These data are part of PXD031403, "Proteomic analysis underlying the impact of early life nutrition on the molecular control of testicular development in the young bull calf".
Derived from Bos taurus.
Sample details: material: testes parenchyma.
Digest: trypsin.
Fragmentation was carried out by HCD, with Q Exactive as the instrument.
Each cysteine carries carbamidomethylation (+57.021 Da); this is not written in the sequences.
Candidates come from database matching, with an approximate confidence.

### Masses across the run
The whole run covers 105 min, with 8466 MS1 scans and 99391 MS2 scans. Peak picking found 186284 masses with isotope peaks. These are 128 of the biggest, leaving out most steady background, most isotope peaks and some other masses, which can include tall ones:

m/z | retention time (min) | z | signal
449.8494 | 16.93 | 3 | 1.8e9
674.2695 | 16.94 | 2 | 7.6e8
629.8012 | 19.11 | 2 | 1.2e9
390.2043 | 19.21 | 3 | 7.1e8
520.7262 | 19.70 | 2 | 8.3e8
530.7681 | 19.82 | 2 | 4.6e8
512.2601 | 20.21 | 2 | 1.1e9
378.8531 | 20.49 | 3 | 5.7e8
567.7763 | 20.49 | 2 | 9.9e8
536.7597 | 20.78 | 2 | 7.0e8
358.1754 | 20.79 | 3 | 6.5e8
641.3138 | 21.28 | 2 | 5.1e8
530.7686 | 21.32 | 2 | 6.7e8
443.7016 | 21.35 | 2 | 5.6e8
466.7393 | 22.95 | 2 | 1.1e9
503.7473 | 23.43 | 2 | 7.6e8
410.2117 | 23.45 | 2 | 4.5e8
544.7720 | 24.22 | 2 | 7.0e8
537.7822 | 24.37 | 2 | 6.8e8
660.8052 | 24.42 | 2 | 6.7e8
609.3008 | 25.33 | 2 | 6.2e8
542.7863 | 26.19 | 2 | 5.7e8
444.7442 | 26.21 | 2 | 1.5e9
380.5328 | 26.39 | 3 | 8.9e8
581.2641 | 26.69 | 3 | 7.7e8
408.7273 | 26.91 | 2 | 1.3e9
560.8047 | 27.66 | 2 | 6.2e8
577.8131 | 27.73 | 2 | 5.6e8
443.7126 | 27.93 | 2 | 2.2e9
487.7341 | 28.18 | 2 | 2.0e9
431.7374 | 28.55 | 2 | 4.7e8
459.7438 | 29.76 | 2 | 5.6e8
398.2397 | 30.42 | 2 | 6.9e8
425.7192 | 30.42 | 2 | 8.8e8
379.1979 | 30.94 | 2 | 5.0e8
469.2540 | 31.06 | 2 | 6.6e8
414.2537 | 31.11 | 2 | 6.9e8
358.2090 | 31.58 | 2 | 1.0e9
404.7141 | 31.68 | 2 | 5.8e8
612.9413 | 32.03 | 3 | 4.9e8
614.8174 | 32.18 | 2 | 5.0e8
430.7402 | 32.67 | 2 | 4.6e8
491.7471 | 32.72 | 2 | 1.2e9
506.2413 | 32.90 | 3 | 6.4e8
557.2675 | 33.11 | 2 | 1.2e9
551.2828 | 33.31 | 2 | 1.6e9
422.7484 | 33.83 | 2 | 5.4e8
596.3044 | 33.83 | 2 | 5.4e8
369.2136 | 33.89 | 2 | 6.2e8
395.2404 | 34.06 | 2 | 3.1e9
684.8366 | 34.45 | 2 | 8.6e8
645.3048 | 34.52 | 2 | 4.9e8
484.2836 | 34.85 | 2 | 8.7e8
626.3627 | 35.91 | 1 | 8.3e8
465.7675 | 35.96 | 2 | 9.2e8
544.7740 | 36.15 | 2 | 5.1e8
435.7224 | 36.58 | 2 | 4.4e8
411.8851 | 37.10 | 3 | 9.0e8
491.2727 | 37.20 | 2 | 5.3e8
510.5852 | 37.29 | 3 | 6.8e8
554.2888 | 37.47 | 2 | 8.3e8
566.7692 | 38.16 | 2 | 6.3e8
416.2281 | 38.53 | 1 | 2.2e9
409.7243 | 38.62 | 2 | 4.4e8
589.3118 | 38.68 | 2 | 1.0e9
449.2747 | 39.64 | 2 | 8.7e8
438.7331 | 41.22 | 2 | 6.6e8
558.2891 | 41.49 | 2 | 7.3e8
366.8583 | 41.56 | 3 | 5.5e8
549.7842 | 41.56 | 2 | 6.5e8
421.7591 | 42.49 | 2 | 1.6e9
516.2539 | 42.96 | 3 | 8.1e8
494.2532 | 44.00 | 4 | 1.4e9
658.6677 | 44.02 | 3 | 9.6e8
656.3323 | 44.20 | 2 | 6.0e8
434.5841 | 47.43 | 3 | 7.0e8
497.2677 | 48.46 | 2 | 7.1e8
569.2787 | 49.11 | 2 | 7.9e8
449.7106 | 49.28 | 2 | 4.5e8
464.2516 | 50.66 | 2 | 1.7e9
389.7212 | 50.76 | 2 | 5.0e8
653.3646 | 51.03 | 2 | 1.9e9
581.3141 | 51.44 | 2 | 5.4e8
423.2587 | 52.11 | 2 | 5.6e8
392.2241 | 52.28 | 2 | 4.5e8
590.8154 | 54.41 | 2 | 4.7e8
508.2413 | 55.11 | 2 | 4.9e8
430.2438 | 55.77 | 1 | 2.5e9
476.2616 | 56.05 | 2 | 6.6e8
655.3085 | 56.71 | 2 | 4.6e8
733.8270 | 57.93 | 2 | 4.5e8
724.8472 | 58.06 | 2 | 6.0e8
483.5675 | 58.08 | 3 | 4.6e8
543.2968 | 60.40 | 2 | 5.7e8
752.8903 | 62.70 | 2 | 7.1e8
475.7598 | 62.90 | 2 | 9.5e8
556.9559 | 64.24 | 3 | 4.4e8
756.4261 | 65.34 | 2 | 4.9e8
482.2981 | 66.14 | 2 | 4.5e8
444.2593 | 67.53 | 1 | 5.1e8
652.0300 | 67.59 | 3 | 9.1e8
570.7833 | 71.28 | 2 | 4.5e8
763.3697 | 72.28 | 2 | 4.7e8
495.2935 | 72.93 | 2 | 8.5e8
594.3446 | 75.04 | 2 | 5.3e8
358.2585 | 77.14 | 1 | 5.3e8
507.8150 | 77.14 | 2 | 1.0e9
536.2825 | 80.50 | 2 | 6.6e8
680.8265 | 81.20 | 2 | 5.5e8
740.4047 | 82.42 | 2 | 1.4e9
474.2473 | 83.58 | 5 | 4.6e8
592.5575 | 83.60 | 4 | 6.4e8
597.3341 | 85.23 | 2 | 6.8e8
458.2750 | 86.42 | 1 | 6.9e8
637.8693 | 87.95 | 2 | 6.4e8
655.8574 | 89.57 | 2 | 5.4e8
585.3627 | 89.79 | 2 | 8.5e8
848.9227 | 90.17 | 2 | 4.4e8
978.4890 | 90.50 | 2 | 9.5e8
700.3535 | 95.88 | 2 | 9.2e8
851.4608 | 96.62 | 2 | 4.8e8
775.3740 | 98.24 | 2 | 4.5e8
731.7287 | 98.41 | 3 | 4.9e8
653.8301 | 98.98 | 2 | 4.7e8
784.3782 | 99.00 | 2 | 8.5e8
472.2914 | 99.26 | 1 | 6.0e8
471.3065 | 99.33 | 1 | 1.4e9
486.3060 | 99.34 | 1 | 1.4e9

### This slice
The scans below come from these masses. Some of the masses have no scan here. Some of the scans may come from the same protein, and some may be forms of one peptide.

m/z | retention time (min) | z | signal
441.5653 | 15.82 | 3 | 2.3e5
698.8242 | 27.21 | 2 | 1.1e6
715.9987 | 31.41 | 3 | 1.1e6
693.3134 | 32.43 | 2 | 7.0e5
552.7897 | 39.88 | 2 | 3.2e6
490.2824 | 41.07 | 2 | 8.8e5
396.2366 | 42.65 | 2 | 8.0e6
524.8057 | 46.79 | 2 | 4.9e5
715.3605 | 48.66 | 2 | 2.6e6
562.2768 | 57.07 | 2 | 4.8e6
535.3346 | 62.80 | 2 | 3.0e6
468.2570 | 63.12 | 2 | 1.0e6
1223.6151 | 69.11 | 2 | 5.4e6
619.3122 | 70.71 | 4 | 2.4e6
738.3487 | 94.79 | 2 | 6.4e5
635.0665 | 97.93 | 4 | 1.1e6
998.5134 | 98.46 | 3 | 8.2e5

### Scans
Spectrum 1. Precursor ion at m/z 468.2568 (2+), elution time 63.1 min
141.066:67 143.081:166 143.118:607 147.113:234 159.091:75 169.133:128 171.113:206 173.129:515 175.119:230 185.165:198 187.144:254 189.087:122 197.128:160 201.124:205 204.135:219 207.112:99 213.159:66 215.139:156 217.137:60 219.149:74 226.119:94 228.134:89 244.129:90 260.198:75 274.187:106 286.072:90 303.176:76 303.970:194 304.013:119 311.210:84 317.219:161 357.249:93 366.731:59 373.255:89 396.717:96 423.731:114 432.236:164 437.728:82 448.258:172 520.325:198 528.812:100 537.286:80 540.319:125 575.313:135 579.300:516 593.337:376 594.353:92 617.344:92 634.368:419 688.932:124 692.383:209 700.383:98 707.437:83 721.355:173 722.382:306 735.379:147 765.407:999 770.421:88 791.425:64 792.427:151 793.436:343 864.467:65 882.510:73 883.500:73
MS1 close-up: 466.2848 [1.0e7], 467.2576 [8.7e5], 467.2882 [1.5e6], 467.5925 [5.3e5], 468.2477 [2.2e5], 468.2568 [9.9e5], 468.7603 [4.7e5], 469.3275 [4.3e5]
Fragment matches: 147.113 -> y1, 204.135 -> y2, 317.219 -> y3, 448.258 -> y4, 579.300 -> y5, 692.383 -> y6, 793.436 -> y7, 864.467 -> y8, 143.081 -> b2, 244.129 -> b3, 423.731 -> y8-H2O^2, 226.119 -> b3-H2O
Peptide: AATLMMLGK - 99%
Source protein: DnaJ homolog subfamily C member 7 (DNAJC7, F1N7H0)

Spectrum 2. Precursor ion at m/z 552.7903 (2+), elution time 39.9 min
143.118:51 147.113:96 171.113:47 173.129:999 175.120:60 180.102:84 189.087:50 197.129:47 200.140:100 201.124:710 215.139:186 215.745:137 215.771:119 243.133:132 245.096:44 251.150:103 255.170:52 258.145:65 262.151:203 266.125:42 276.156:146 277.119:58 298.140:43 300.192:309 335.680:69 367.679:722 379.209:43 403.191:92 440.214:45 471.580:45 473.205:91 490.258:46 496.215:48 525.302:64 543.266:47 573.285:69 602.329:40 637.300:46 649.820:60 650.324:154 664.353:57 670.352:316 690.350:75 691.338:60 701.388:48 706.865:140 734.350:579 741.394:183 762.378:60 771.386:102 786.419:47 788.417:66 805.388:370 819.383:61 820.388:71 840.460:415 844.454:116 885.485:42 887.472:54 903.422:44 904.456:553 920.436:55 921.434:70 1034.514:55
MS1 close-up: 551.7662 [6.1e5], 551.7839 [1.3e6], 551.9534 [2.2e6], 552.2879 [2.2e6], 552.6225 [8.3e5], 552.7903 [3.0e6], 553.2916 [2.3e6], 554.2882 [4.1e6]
Fragment matches: 175.120 -> y1, 262.151 -> y2, 490.258 -> y4, 637.300 -> y5, 734.350 -> y6, 367.679 -> y6^2, 805.388 -> y7, 904.456 -> y8, 201.124 -> b2, 300.192 -> b3, 670.352 -> y6-CH4SO, 335.680 -> y6-CH4SO^2, 741.394 -> y7-CH4SO, 840.460 -> y8-CH4SO, 173.129 -> a2, 143.118 -> int VA-CO, 171.113 -> int VA, 245.096 -> int PM[+15.9949], 473.205 -> int PM[+15.9949]LD
Peptide: TVVAPM[+15.9949]LDSR - 99%
Source protein: Procollagen galactosyltransferase 1 (COLGALT1, A5PK45)

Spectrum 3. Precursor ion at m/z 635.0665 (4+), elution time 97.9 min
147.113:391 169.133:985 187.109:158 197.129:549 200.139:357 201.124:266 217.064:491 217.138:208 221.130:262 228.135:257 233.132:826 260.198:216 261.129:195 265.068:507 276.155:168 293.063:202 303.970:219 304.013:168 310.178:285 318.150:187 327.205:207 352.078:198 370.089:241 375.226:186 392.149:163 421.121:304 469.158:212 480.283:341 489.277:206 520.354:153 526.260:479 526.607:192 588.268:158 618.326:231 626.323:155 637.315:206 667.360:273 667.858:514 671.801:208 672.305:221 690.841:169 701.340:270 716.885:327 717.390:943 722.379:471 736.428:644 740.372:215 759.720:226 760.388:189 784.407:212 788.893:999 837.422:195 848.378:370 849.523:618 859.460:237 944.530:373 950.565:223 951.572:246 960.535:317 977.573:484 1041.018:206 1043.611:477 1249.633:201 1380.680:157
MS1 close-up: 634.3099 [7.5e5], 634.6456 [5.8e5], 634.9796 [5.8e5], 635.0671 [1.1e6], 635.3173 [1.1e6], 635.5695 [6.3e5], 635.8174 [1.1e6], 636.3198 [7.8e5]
Fragment matches: 147.113 -> y1, 310.178 -> y2, 526.260 -> y4, 722.379 -> y6, 1249.633 -> y10, 1380.680 -> y11, 690.841 -> y11^2, 740.372 -> y12^2, 788.893 -> y13^2, 1041.018 -> y17^2, 759.720 -> y19^3, 261.129 -> b2, 848.378 -> b7, 197.129 -> b2-CH4SO, 233.132 -> a2, 392.149 -> int DEF, 588.268 -> int PVDEF
Peptide: M[+15.9949]LPVDEFLPVMFDKHPVSEYK - 99%
Source protein: Procollagen galactosyltransferase 1 (COLGALT1, A5PK45)

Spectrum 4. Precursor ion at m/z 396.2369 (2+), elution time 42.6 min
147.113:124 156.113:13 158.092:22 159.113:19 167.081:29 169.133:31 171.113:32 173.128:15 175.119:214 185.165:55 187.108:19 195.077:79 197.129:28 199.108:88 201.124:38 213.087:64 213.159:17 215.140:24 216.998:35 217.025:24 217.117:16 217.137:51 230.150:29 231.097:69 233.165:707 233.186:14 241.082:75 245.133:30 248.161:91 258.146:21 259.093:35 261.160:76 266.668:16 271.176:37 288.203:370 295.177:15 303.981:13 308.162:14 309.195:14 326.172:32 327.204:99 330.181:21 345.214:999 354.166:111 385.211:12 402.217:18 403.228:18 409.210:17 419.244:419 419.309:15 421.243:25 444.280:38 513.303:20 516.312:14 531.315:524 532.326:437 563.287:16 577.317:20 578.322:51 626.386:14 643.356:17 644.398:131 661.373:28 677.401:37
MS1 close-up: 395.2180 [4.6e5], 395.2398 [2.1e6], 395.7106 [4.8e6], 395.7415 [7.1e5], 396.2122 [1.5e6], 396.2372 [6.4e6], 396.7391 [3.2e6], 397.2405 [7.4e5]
Fragment matches: 147.113 -> y1, 248.161 -> y2, 345.214 -> y3, 444.280 -> y4, 531.315 -> y5, 644.398 -> y6, 261.160 -> b2, 230.150 -> y2-H2O, 327.204 -> y3-H2O, 513.303 -> y5-H2O, 626.386 -> y6-H2O, 330.181 -> b3-H2O, 233.165 -> a2, 159.113 -> int SV-CO, 169.133 -> int VP-CO, 171.113 -> int PT-CO, 173.128 -> int IS-CO, 187.108 -> int SV, 197.129 -> int VP, 199.108 -> int PT, 201.124 -> int IS, 385.211 -> int SVPT
Peptide: FISVPTK - 99%
Source protein: Procollagen galactosyltransferase 1 (COLGALT1, A5PK45)

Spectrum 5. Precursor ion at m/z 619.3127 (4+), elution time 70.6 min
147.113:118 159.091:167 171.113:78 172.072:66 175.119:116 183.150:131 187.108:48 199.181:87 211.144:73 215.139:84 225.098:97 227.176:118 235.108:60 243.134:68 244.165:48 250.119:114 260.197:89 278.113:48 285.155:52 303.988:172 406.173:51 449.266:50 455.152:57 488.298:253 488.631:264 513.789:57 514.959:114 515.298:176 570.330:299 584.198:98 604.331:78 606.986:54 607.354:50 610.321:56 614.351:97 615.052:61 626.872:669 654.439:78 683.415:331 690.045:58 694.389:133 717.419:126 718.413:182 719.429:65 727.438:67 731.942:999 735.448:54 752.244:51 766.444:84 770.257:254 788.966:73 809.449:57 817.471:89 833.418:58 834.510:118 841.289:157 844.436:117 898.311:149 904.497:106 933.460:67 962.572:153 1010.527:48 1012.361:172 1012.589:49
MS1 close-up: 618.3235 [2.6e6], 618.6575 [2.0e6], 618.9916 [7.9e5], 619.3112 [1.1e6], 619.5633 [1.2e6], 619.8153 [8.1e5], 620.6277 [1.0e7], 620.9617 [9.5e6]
Fragment matches: 175.119 -> y1, 654.439 -> y5, 449.266 -> y7^2, 513.789 -> y8^2, 570.330 -> y9^2, 626.872 -> y10^2, 683.415 -> y11^2, 731.942 -> y12^2, 488.298 -> y12^3, 788.966 -> y13^2, 817.471 -> y14^2, 225.098 -> b2, 455.152 -> b4, 584.198 -> b5, 770.257 -> b7, 841.289 -> b8, 898.311 -> b9, 1012.361 -> b10, 752.244 -> b7-H2O, 615.052 -> p-NH3^4, 172.072 -> int GN, 183.150 -> int PL-CO, 199.181 -> int LI-CO, 211.144 -> int PL, 215.139 -> int LE-CO, 227.176 -> int LI, 243.134 -> int LE, 488.631 -> y12^3 iso1
Peptide: SHDDEEGAGNPLILEQDRPLLR - 99%
Source protein: Rho GTPase-activating protein 36 (ARHGAP36, A7MB27)

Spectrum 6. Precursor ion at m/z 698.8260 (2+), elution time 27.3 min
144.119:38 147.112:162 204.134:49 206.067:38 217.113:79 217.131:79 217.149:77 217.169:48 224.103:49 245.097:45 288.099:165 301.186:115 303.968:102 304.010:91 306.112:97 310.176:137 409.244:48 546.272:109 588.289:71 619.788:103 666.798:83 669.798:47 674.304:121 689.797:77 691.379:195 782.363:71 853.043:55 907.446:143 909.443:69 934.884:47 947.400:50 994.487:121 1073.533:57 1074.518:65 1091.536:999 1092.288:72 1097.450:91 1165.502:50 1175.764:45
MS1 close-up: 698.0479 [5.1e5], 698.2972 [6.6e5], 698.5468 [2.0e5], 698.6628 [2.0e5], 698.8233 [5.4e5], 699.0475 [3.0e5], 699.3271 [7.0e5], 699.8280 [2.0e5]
Fragment matches: 147.112 -> y1, 310.176 -> y2, 409.244 -> y3, 691.379 -> y6, 907.446 -> y8, 994.487 -> y9, 1091.536 -> y10, 546.272 -> y10^2, 619.788 -> y11^2, 306.112 -> b3, 1073.533 -> y10-H2O, 1074.518 -> y10-NH3, 288.099 -> b3-H2O, 245.097 -> int M[+15.9949]P
Peptide: GTM[+15.9949]PSSEGPQVYK - 99%
Source protein: Sarcoglycan delta (SGCD, E1BPR7)

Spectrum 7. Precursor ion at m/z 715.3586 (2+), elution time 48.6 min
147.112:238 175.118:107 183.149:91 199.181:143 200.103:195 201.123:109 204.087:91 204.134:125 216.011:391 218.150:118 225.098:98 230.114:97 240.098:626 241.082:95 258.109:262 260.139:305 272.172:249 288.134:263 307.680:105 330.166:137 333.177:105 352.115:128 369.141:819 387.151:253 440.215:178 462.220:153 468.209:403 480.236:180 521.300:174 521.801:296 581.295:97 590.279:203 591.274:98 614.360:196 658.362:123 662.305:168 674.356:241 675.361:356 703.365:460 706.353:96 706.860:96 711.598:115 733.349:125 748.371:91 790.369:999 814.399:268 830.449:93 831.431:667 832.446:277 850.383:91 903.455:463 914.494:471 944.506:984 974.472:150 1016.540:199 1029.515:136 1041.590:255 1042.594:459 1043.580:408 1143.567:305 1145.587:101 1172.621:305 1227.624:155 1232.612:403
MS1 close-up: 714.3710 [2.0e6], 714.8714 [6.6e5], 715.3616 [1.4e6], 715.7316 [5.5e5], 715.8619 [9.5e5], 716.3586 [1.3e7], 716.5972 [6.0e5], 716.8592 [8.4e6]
Fragment matches: 147.112 -> y1, 218.150 -> y2, 333.177 -> y3, 462.220 -> y4, 590.279 -> y5, 703.365 -> y6, 944.506 -> y8, 1043.580 -> y9, 1172.621 -> y10, 258.109 -> b2, 387.151 -> b3, 201.123 -> y2-NH3, 814.399 -> y7-NH3, 240.098 -> b2-H2O, 241.082 -> b2-NH3, 369.141 -> b3-H2O, 468.209 -> b4-H2O, 581.295 -> b5-H2O, 230.114 -> a2, 706.353 -> p-H2O^2, 706.860 -> p-H2O^2 iso1
Peptide: EQEVLQLQEDAK - 90%
Source protein: Small ribosomal subunit protein mS26 (MRPS26, Q3SZ86)
Probable second peptide in the scan: AQSELLGAADEATR [z=2] - 175.118 -> y1, 200.103 -> b2, 591.274 -> y5, 733.349 -> y7, 790.369 -> y8, 903.455 -> y9, 1016.540 -> y10, 1145.587 -> y11, 1232.612 -> y12

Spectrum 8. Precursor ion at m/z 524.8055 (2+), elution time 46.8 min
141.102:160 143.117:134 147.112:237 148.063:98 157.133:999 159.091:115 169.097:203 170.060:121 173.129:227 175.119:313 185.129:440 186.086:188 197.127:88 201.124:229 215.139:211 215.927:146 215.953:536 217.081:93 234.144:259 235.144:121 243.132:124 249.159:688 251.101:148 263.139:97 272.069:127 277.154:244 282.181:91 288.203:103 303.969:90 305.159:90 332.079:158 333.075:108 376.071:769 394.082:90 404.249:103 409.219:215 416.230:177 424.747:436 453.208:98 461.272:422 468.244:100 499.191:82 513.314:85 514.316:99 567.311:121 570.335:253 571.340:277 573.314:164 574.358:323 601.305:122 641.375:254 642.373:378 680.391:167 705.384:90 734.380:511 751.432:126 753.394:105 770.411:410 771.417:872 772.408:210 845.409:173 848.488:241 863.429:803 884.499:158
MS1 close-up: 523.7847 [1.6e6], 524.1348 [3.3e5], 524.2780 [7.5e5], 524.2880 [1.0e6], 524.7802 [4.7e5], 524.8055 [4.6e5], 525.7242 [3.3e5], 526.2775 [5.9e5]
Fragment matches: 147.112 -> y1, 234.144 -> y2, 468.244 -> y4, 567.311 -> y5, 680.391 -> y6, 751.432 -> y7, 848.488 -> y8, 424.747 -> y8^2, 201.124 -> b2, 416.230 -> y8-NH3^2, 173.129 -> a2
Peptide: VTPAIVAYSK - 99%
Source protein: Heat shock 70 kDa protein 14 (HSPA14, Q2YDD0)
Probable second peptide in the scan: YLEAGPAGLR [z=2] - 175.119 -> y1, 277.154 -> b2, 288.203 -> y2, 513.314 -> y5, 570.335 -> y6, 641.375 -> y7, 770.411 -> y8

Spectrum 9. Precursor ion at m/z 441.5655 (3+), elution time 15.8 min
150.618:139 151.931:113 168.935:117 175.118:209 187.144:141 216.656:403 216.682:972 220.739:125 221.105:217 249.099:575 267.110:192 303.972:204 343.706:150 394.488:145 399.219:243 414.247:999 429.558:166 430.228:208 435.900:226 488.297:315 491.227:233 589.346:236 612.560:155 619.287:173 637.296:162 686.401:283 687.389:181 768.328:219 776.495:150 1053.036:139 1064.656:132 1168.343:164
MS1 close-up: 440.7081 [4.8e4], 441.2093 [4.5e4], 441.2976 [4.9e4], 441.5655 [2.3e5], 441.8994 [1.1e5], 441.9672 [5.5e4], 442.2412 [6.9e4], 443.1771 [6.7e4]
Fragment matches: 175.118 -> y1, 488.297 -> y4, 589.346 -> y5, 686.401 -> y6, 343.706 -> y6^2, 267.110 -> b2, 637.296 -> b5, 414.247 -> y3-NH3, 399.219 -> y7-NH3^2, 249.099 -> b2-H2O, 491.227 -> b4-H2O, 619.287 -> b5-H2O, 435.900 -> p-NH3^3
Peptide: EHLEQPTGQKR - 99%
Source protein: Hypoxia up-regulated protein 1 (HYOU1, A0A3Q1MJM1)

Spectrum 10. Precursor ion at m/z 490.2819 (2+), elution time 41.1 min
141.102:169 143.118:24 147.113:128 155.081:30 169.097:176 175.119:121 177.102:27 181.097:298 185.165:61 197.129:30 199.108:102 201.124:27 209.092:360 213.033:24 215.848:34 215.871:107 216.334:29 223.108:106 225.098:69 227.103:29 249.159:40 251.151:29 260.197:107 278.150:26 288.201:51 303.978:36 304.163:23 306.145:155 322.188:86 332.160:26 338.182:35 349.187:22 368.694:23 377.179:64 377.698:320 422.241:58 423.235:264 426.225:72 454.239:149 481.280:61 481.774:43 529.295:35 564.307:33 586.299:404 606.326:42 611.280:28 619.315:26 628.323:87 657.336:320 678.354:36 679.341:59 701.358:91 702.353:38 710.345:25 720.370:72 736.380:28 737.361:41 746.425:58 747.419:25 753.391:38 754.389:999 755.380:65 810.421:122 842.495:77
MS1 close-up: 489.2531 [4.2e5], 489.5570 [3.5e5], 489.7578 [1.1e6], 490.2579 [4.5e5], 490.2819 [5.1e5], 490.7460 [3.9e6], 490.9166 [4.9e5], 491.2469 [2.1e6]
Fragment matches: 147.113 -> y1, 260.197 -> y2, 529.295 -> y5, 842.495 -> y8, 225.098 -> b2, 338.182 -> b3, 720.370 -> b7, 702.353 -> b7-H2O, 481.280 -> p-H2O^2, 481.774 -> p-NH3^2
Peptide: HSLIGPDIK - 90%
Source protein: Multiple PDZ domain protein (MPDZ, A0A3Q1LKW6)
Probable second peptide in the scan: EPPAYTFR [z=2] - 175.119 -> y1, 227.103 -> b2, 322.188 -> y2, 423.235 -> y3, 586.299 -> y4, 657.336 -> y5, 754.389 -> y6

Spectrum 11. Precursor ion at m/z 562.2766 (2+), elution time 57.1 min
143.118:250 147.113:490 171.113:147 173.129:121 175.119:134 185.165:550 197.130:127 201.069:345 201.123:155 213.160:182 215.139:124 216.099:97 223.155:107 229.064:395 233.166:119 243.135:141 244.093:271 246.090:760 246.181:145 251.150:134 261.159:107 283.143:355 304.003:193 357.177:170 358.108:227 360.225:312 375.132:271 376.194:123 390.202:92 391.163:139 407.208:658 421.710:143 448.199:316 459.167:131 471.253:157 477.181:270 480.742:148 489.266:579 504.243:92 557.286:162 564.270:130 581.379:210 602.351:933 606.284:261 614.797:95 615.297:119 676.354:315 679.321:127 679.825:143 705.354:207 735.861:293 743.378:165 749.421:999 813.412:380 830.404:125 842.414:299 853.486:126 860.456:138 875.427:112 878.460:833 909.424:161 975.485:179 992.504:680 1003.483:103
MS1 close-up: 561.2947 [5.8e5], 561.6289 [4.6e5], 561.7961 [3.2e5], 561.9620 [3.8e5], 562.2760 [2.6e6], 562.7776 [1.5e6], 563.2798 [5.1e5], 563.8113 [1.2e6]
Fragment matches: 147.113 -> y1, 246.181 -> y2, 360.225 -> y3, 489.266 -> y4, 602.351 -> y5, 749.421 -> y6, 878.460 -> y7, 992.504 -> y8, 246.090 -> b2, 375.132 -> b3, 471.253 -> y4-H2O, 860.456 -> y7-H2O, 975.485 -> y8-NH3, 229.064 -> b2-NH3, 358.108 -> b3-NH3, 215.139 -> int LE-CO, 216.099 -> int NE-CO, 233.166 -> int FL-CO, 243.135 -> int LE, 244.093 -> int NE, 261.159 -> int FL, 357.177 -> int LEN, 390.202 -> int EFL, 391.163 -> int NEF, 504.243 -> int NEFL
Peptide: MNEFLENVK - 99%
Source protein: Nipsnap homolog 3A (NIPSNAP3A, G3X6L8)

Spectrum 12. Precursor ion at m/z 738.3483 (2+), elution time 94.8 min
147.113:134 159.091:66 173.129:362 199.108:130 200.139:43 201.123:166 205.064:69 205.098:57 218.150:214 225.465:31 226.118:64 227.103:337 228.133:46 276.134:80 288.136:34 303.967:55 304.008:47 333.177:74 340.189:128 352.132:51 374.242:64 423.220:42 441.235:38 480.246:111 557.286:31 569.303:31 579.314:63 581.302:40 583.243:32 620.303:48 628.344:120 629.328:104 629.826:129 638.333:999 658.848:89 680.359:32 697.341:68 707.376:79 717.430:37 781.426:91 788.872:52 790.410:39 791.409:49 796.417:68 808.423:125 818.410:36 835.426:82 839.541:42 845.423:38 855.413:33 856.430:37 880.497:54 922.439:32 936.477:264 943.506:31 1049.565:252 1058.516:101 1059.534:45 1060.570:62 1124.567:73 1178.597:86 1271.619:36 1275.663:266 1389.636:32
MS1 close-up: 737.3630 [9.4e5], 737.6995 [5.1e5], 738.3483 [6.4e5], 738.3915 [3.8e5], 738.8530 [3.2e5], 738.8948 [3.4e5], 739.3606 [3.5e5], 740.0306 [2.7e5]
Fragment matches: 147.113 -> y1, 374.242 -> y3, 781.426 -> y6, 880.497 -> y7, 1124.567 -> y9, 205.064 -> b2, 352.132 -> b3, 717.430 -> y6-CH4SO, 1060.570 -> y9-CH4SO, 288.136 -> b3-CH4SO
Peptide: M[+15.9949]GFDEVFM[+15.9949]INLK - 90%
Source protein: Procollagen galactosyltransferase 1 (COLGALT1, A5PK45)

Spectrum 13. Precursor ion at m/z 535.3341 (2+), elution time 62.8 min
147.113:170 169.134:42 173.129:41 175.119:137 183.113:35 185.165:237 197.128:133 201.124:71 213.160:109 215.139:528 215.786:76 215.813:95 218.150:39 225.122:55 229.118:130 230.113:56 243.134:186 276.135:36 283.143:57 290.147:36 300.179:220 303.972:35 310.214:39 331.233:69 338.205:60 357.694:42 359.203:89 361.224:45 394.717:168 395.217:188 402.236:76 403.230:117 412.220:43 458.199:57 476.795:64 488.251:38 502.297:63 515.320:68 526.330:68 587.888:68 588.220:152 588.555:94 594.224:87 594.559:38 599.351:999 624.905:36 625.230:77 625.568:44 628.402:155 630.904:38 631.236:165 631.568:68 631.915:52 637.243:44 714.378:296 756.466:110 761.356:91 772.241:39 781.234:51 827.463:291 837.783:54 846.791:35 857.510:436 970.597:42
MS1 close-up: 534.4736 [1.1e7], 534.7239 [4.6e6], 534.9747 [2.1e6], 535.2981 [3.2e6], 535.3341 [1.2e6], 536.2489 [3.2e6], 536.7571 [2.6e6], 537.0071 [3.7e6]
Fragment matches: 147.113 -> y1, 402.236 -> y4, 515.320 -> y5, 628.402 -> y6, 756.466 -> y7, 857.510 -> y8, 970.597 -> y9, 213.160 -> b2, 476.795 -> y9-H2O^2, 185.165 -> a2, 526.330 -> p-H2O^2
Peptide: VLTQLITGPK - 99%
Source protein: a variant or close relative of Sarcoglycan delta (SGCD, E1BPR7)

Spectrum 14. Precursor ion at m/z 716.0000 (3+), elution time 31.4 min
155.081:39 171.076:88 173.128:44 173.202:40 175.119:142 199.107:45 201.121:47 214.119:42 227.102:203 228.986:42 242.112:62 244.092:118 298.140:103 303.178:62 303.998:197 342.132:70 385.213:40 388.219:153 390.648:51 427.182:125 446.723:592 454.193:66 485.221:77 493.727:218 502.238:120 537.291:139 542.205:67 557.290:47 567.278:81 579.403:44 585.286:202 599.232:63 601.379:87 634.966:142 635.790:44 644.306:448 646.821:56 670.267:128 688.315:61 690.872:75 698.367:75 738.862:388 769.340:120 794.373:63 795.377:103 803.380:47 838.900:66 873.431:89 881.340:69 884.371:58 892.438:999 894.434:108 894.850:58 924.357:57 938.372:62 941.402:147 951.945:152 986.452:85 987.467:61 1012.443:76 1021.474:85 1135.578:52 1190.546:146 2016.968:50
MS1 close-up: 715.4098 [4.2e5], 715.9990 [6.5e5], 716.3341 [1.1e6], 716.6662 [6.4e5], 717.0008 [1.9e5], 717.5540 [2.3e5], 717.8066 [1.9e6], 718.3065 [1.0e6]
Fragment matches: 175.119 -> y1, 303.178 -> y2, 537.291 -> y4, 795.377 -> y7, 892.438 -> y8, 446.723 -> y8^2, 1021.474 -> y9, 646.821 -> y12^2, 738.862 -> y14^2, 803.380 -> y15^2, 838.900 -> y16^2, 951.945 -> y18^2, 634.966 -> y18^3, 244.092 -> b3, 670.267 -> b7, 502.238 -> y9-H2O^2, 794.373 -> y15-H2O^2, 155.081 -> int PG, 199.107 -> int PE-CO, 227.102 -> int PE, 242.112 -> int PGS, 298.140 -> int PEA, 342.132 -> int DPE, 427.182 -> int PEAE, 585.286 -> int PSTGLE
Peptide: GADPEAEPSTGLEPGSNPHQR - 99%
Source protein: a variant or close relative of Aprataxin (APTX, Q7YRZ2)

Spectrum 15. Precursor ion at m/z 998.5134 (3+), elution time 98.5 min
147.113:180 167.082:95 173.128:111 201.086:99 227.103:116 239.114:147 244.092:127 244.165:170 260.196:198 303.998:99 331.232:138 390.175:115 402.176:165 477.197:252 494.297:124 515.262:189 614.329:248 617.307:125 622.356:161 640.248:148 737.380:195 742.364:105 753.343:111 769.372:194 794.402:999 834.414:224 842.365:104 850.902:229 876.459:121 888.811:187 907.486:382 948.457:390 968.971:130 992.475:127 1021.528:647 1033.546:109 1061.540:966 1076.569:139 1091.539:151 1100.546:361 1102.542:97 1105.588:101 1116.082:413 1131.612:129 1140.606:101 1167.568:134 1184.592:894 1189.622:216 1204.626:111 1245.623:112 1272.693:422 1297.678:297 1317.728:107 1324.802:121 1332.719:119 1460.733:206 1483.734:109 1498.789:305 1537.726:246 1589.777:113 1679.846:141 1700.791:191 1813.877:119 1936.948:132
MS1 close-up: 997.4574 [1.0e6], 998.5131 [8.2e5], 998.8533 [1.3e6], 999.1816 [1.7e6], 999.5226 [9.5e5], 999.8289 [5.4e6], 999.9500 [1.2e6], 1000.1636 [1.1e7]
Fragment matches: 147.113 -> y1, 244.165 -> y2, 1140.606 -> y21^2, 888.811 -> y25^3, 201.086 -> b2, 1245.623 -> b24-H2O^2
Peptide: EAEPSVTTSEAVVDLSSLTNVQHLELPK - 60%
Source protein: Multiple PDZ domain protein (MPDZ, A0A3Q1LKW6), if the peptide is right

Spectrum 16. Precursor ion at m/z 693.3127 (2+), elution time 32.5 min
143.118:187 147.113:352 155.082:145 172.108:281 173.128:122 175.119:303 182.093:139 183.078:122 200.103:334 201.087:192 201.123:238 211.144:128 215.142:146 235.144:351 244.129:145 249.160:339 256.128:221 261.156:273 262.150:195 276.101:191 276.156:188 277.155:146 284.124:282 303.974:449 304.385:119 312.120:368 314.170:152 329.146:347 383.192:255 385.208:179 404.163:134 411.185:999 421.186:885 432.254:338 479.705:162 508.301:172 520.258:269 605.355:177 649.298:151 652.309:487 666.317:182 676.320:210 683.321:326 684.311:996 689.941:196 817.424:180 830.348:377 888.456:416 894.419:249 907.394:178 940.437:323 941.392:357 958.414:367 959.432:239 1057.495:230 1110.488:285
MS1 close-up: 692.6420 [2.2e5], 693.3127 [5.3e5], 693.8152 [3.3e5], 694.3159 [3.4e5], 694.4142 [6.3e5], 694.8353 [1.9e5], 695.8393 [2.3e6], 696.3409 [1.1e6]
Fragment matches: 147.113 -> y1, 261.156 -> y2, 421.186 -> y3, 520.258 -> y4, 683.321 -> y5, 830.348 -> y6, 958.414 -> y7, 479.705 -> y7^2, 1057.495 -> y8, 200.103 -> b2, 329.146 -> b3, 244.129 -> y2-NH3, 404.163 -> y3-NH3, 894.419 -> y7-CH4SO, 941.392 -> y7-NH3, 182.093 -> b2-H2O, 183.078 -> b2-NH3, 312.120 -> b3-NH3, 411.185 -> b4-NH3, 172.108 -> a2, 684.311 -> p-H2O^2, 201.087 -> int AE, 276.101 -> int QM[+15.9949]
Peptide: QAEVQM[+15.9949]YVCNK - 99%
Source protein: Procollagen galactosyltransferase 1 (COLGALT1, A5PK45)

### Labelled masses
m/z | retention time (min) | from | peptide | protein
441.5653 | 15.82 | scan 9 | EHLEQPTGQKR | HYOU1
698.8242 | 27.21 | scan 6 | GTM[+15.9949]PSSEGPQVYK | SGCD
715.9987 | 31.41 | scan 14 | GADPEAEPSTGLEPGSNPHQR | a variant or close relative of APTX
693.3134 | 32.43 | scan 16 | QAEVQM[+15.9949]YVCNK | COLGALT1
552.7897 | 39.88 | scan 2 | TVVAPM[+15.9949]LDSR | COLGALT1
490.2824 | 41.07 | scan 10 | HSLIGPDIK | MPDZ
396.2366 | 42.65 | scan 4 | FISVPTK | COLGALT1
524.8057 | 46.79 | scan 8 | VTPAIVAYSK | HSPA14
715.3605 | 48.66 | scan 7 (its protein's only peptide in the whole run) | EQEVLQLQEDAK | MRPS26 (rests on one peptide)
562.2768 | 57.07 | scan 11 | MNEFLENVK | NIPSNAP3A
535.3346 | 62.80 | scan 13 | VLTQLITGPK | a variant or close relative of SGCD
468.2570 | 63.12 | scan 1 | AATLMMLGK | DNAJC7
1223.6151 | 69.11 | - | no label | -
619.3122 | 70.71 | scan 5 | SHDDEEGAGNPLILEQDRPLLR | ARHGAP36
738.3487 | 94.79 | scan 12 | M[+15.9949]GFDEVFM[+15.9949]INLK | COLGALT1
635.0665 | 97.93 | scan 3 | M[+15.9949]LPVDEFLPVMFDKHPVSEYK | COLGALT1
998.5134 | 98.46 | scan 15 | EAEPSVTTSEAVVDLSSLTNVQHLELPK (uncertain) | MPDZ, if the peptide is right

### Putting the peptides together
- Scans 2, 3, 4, 12 and 16: 5 peptides of Procollagen galactosyltransferase 1 (COLGALT1, A5PK45). These scans cover residues 187-196, 276-286, 328-334, 339-350 and 519-539 of its 623 residues.
- Scans 6 and 13: 2 peptides of Sarcoglycan delta (SGCD, E1BPR7) or of its close relatives.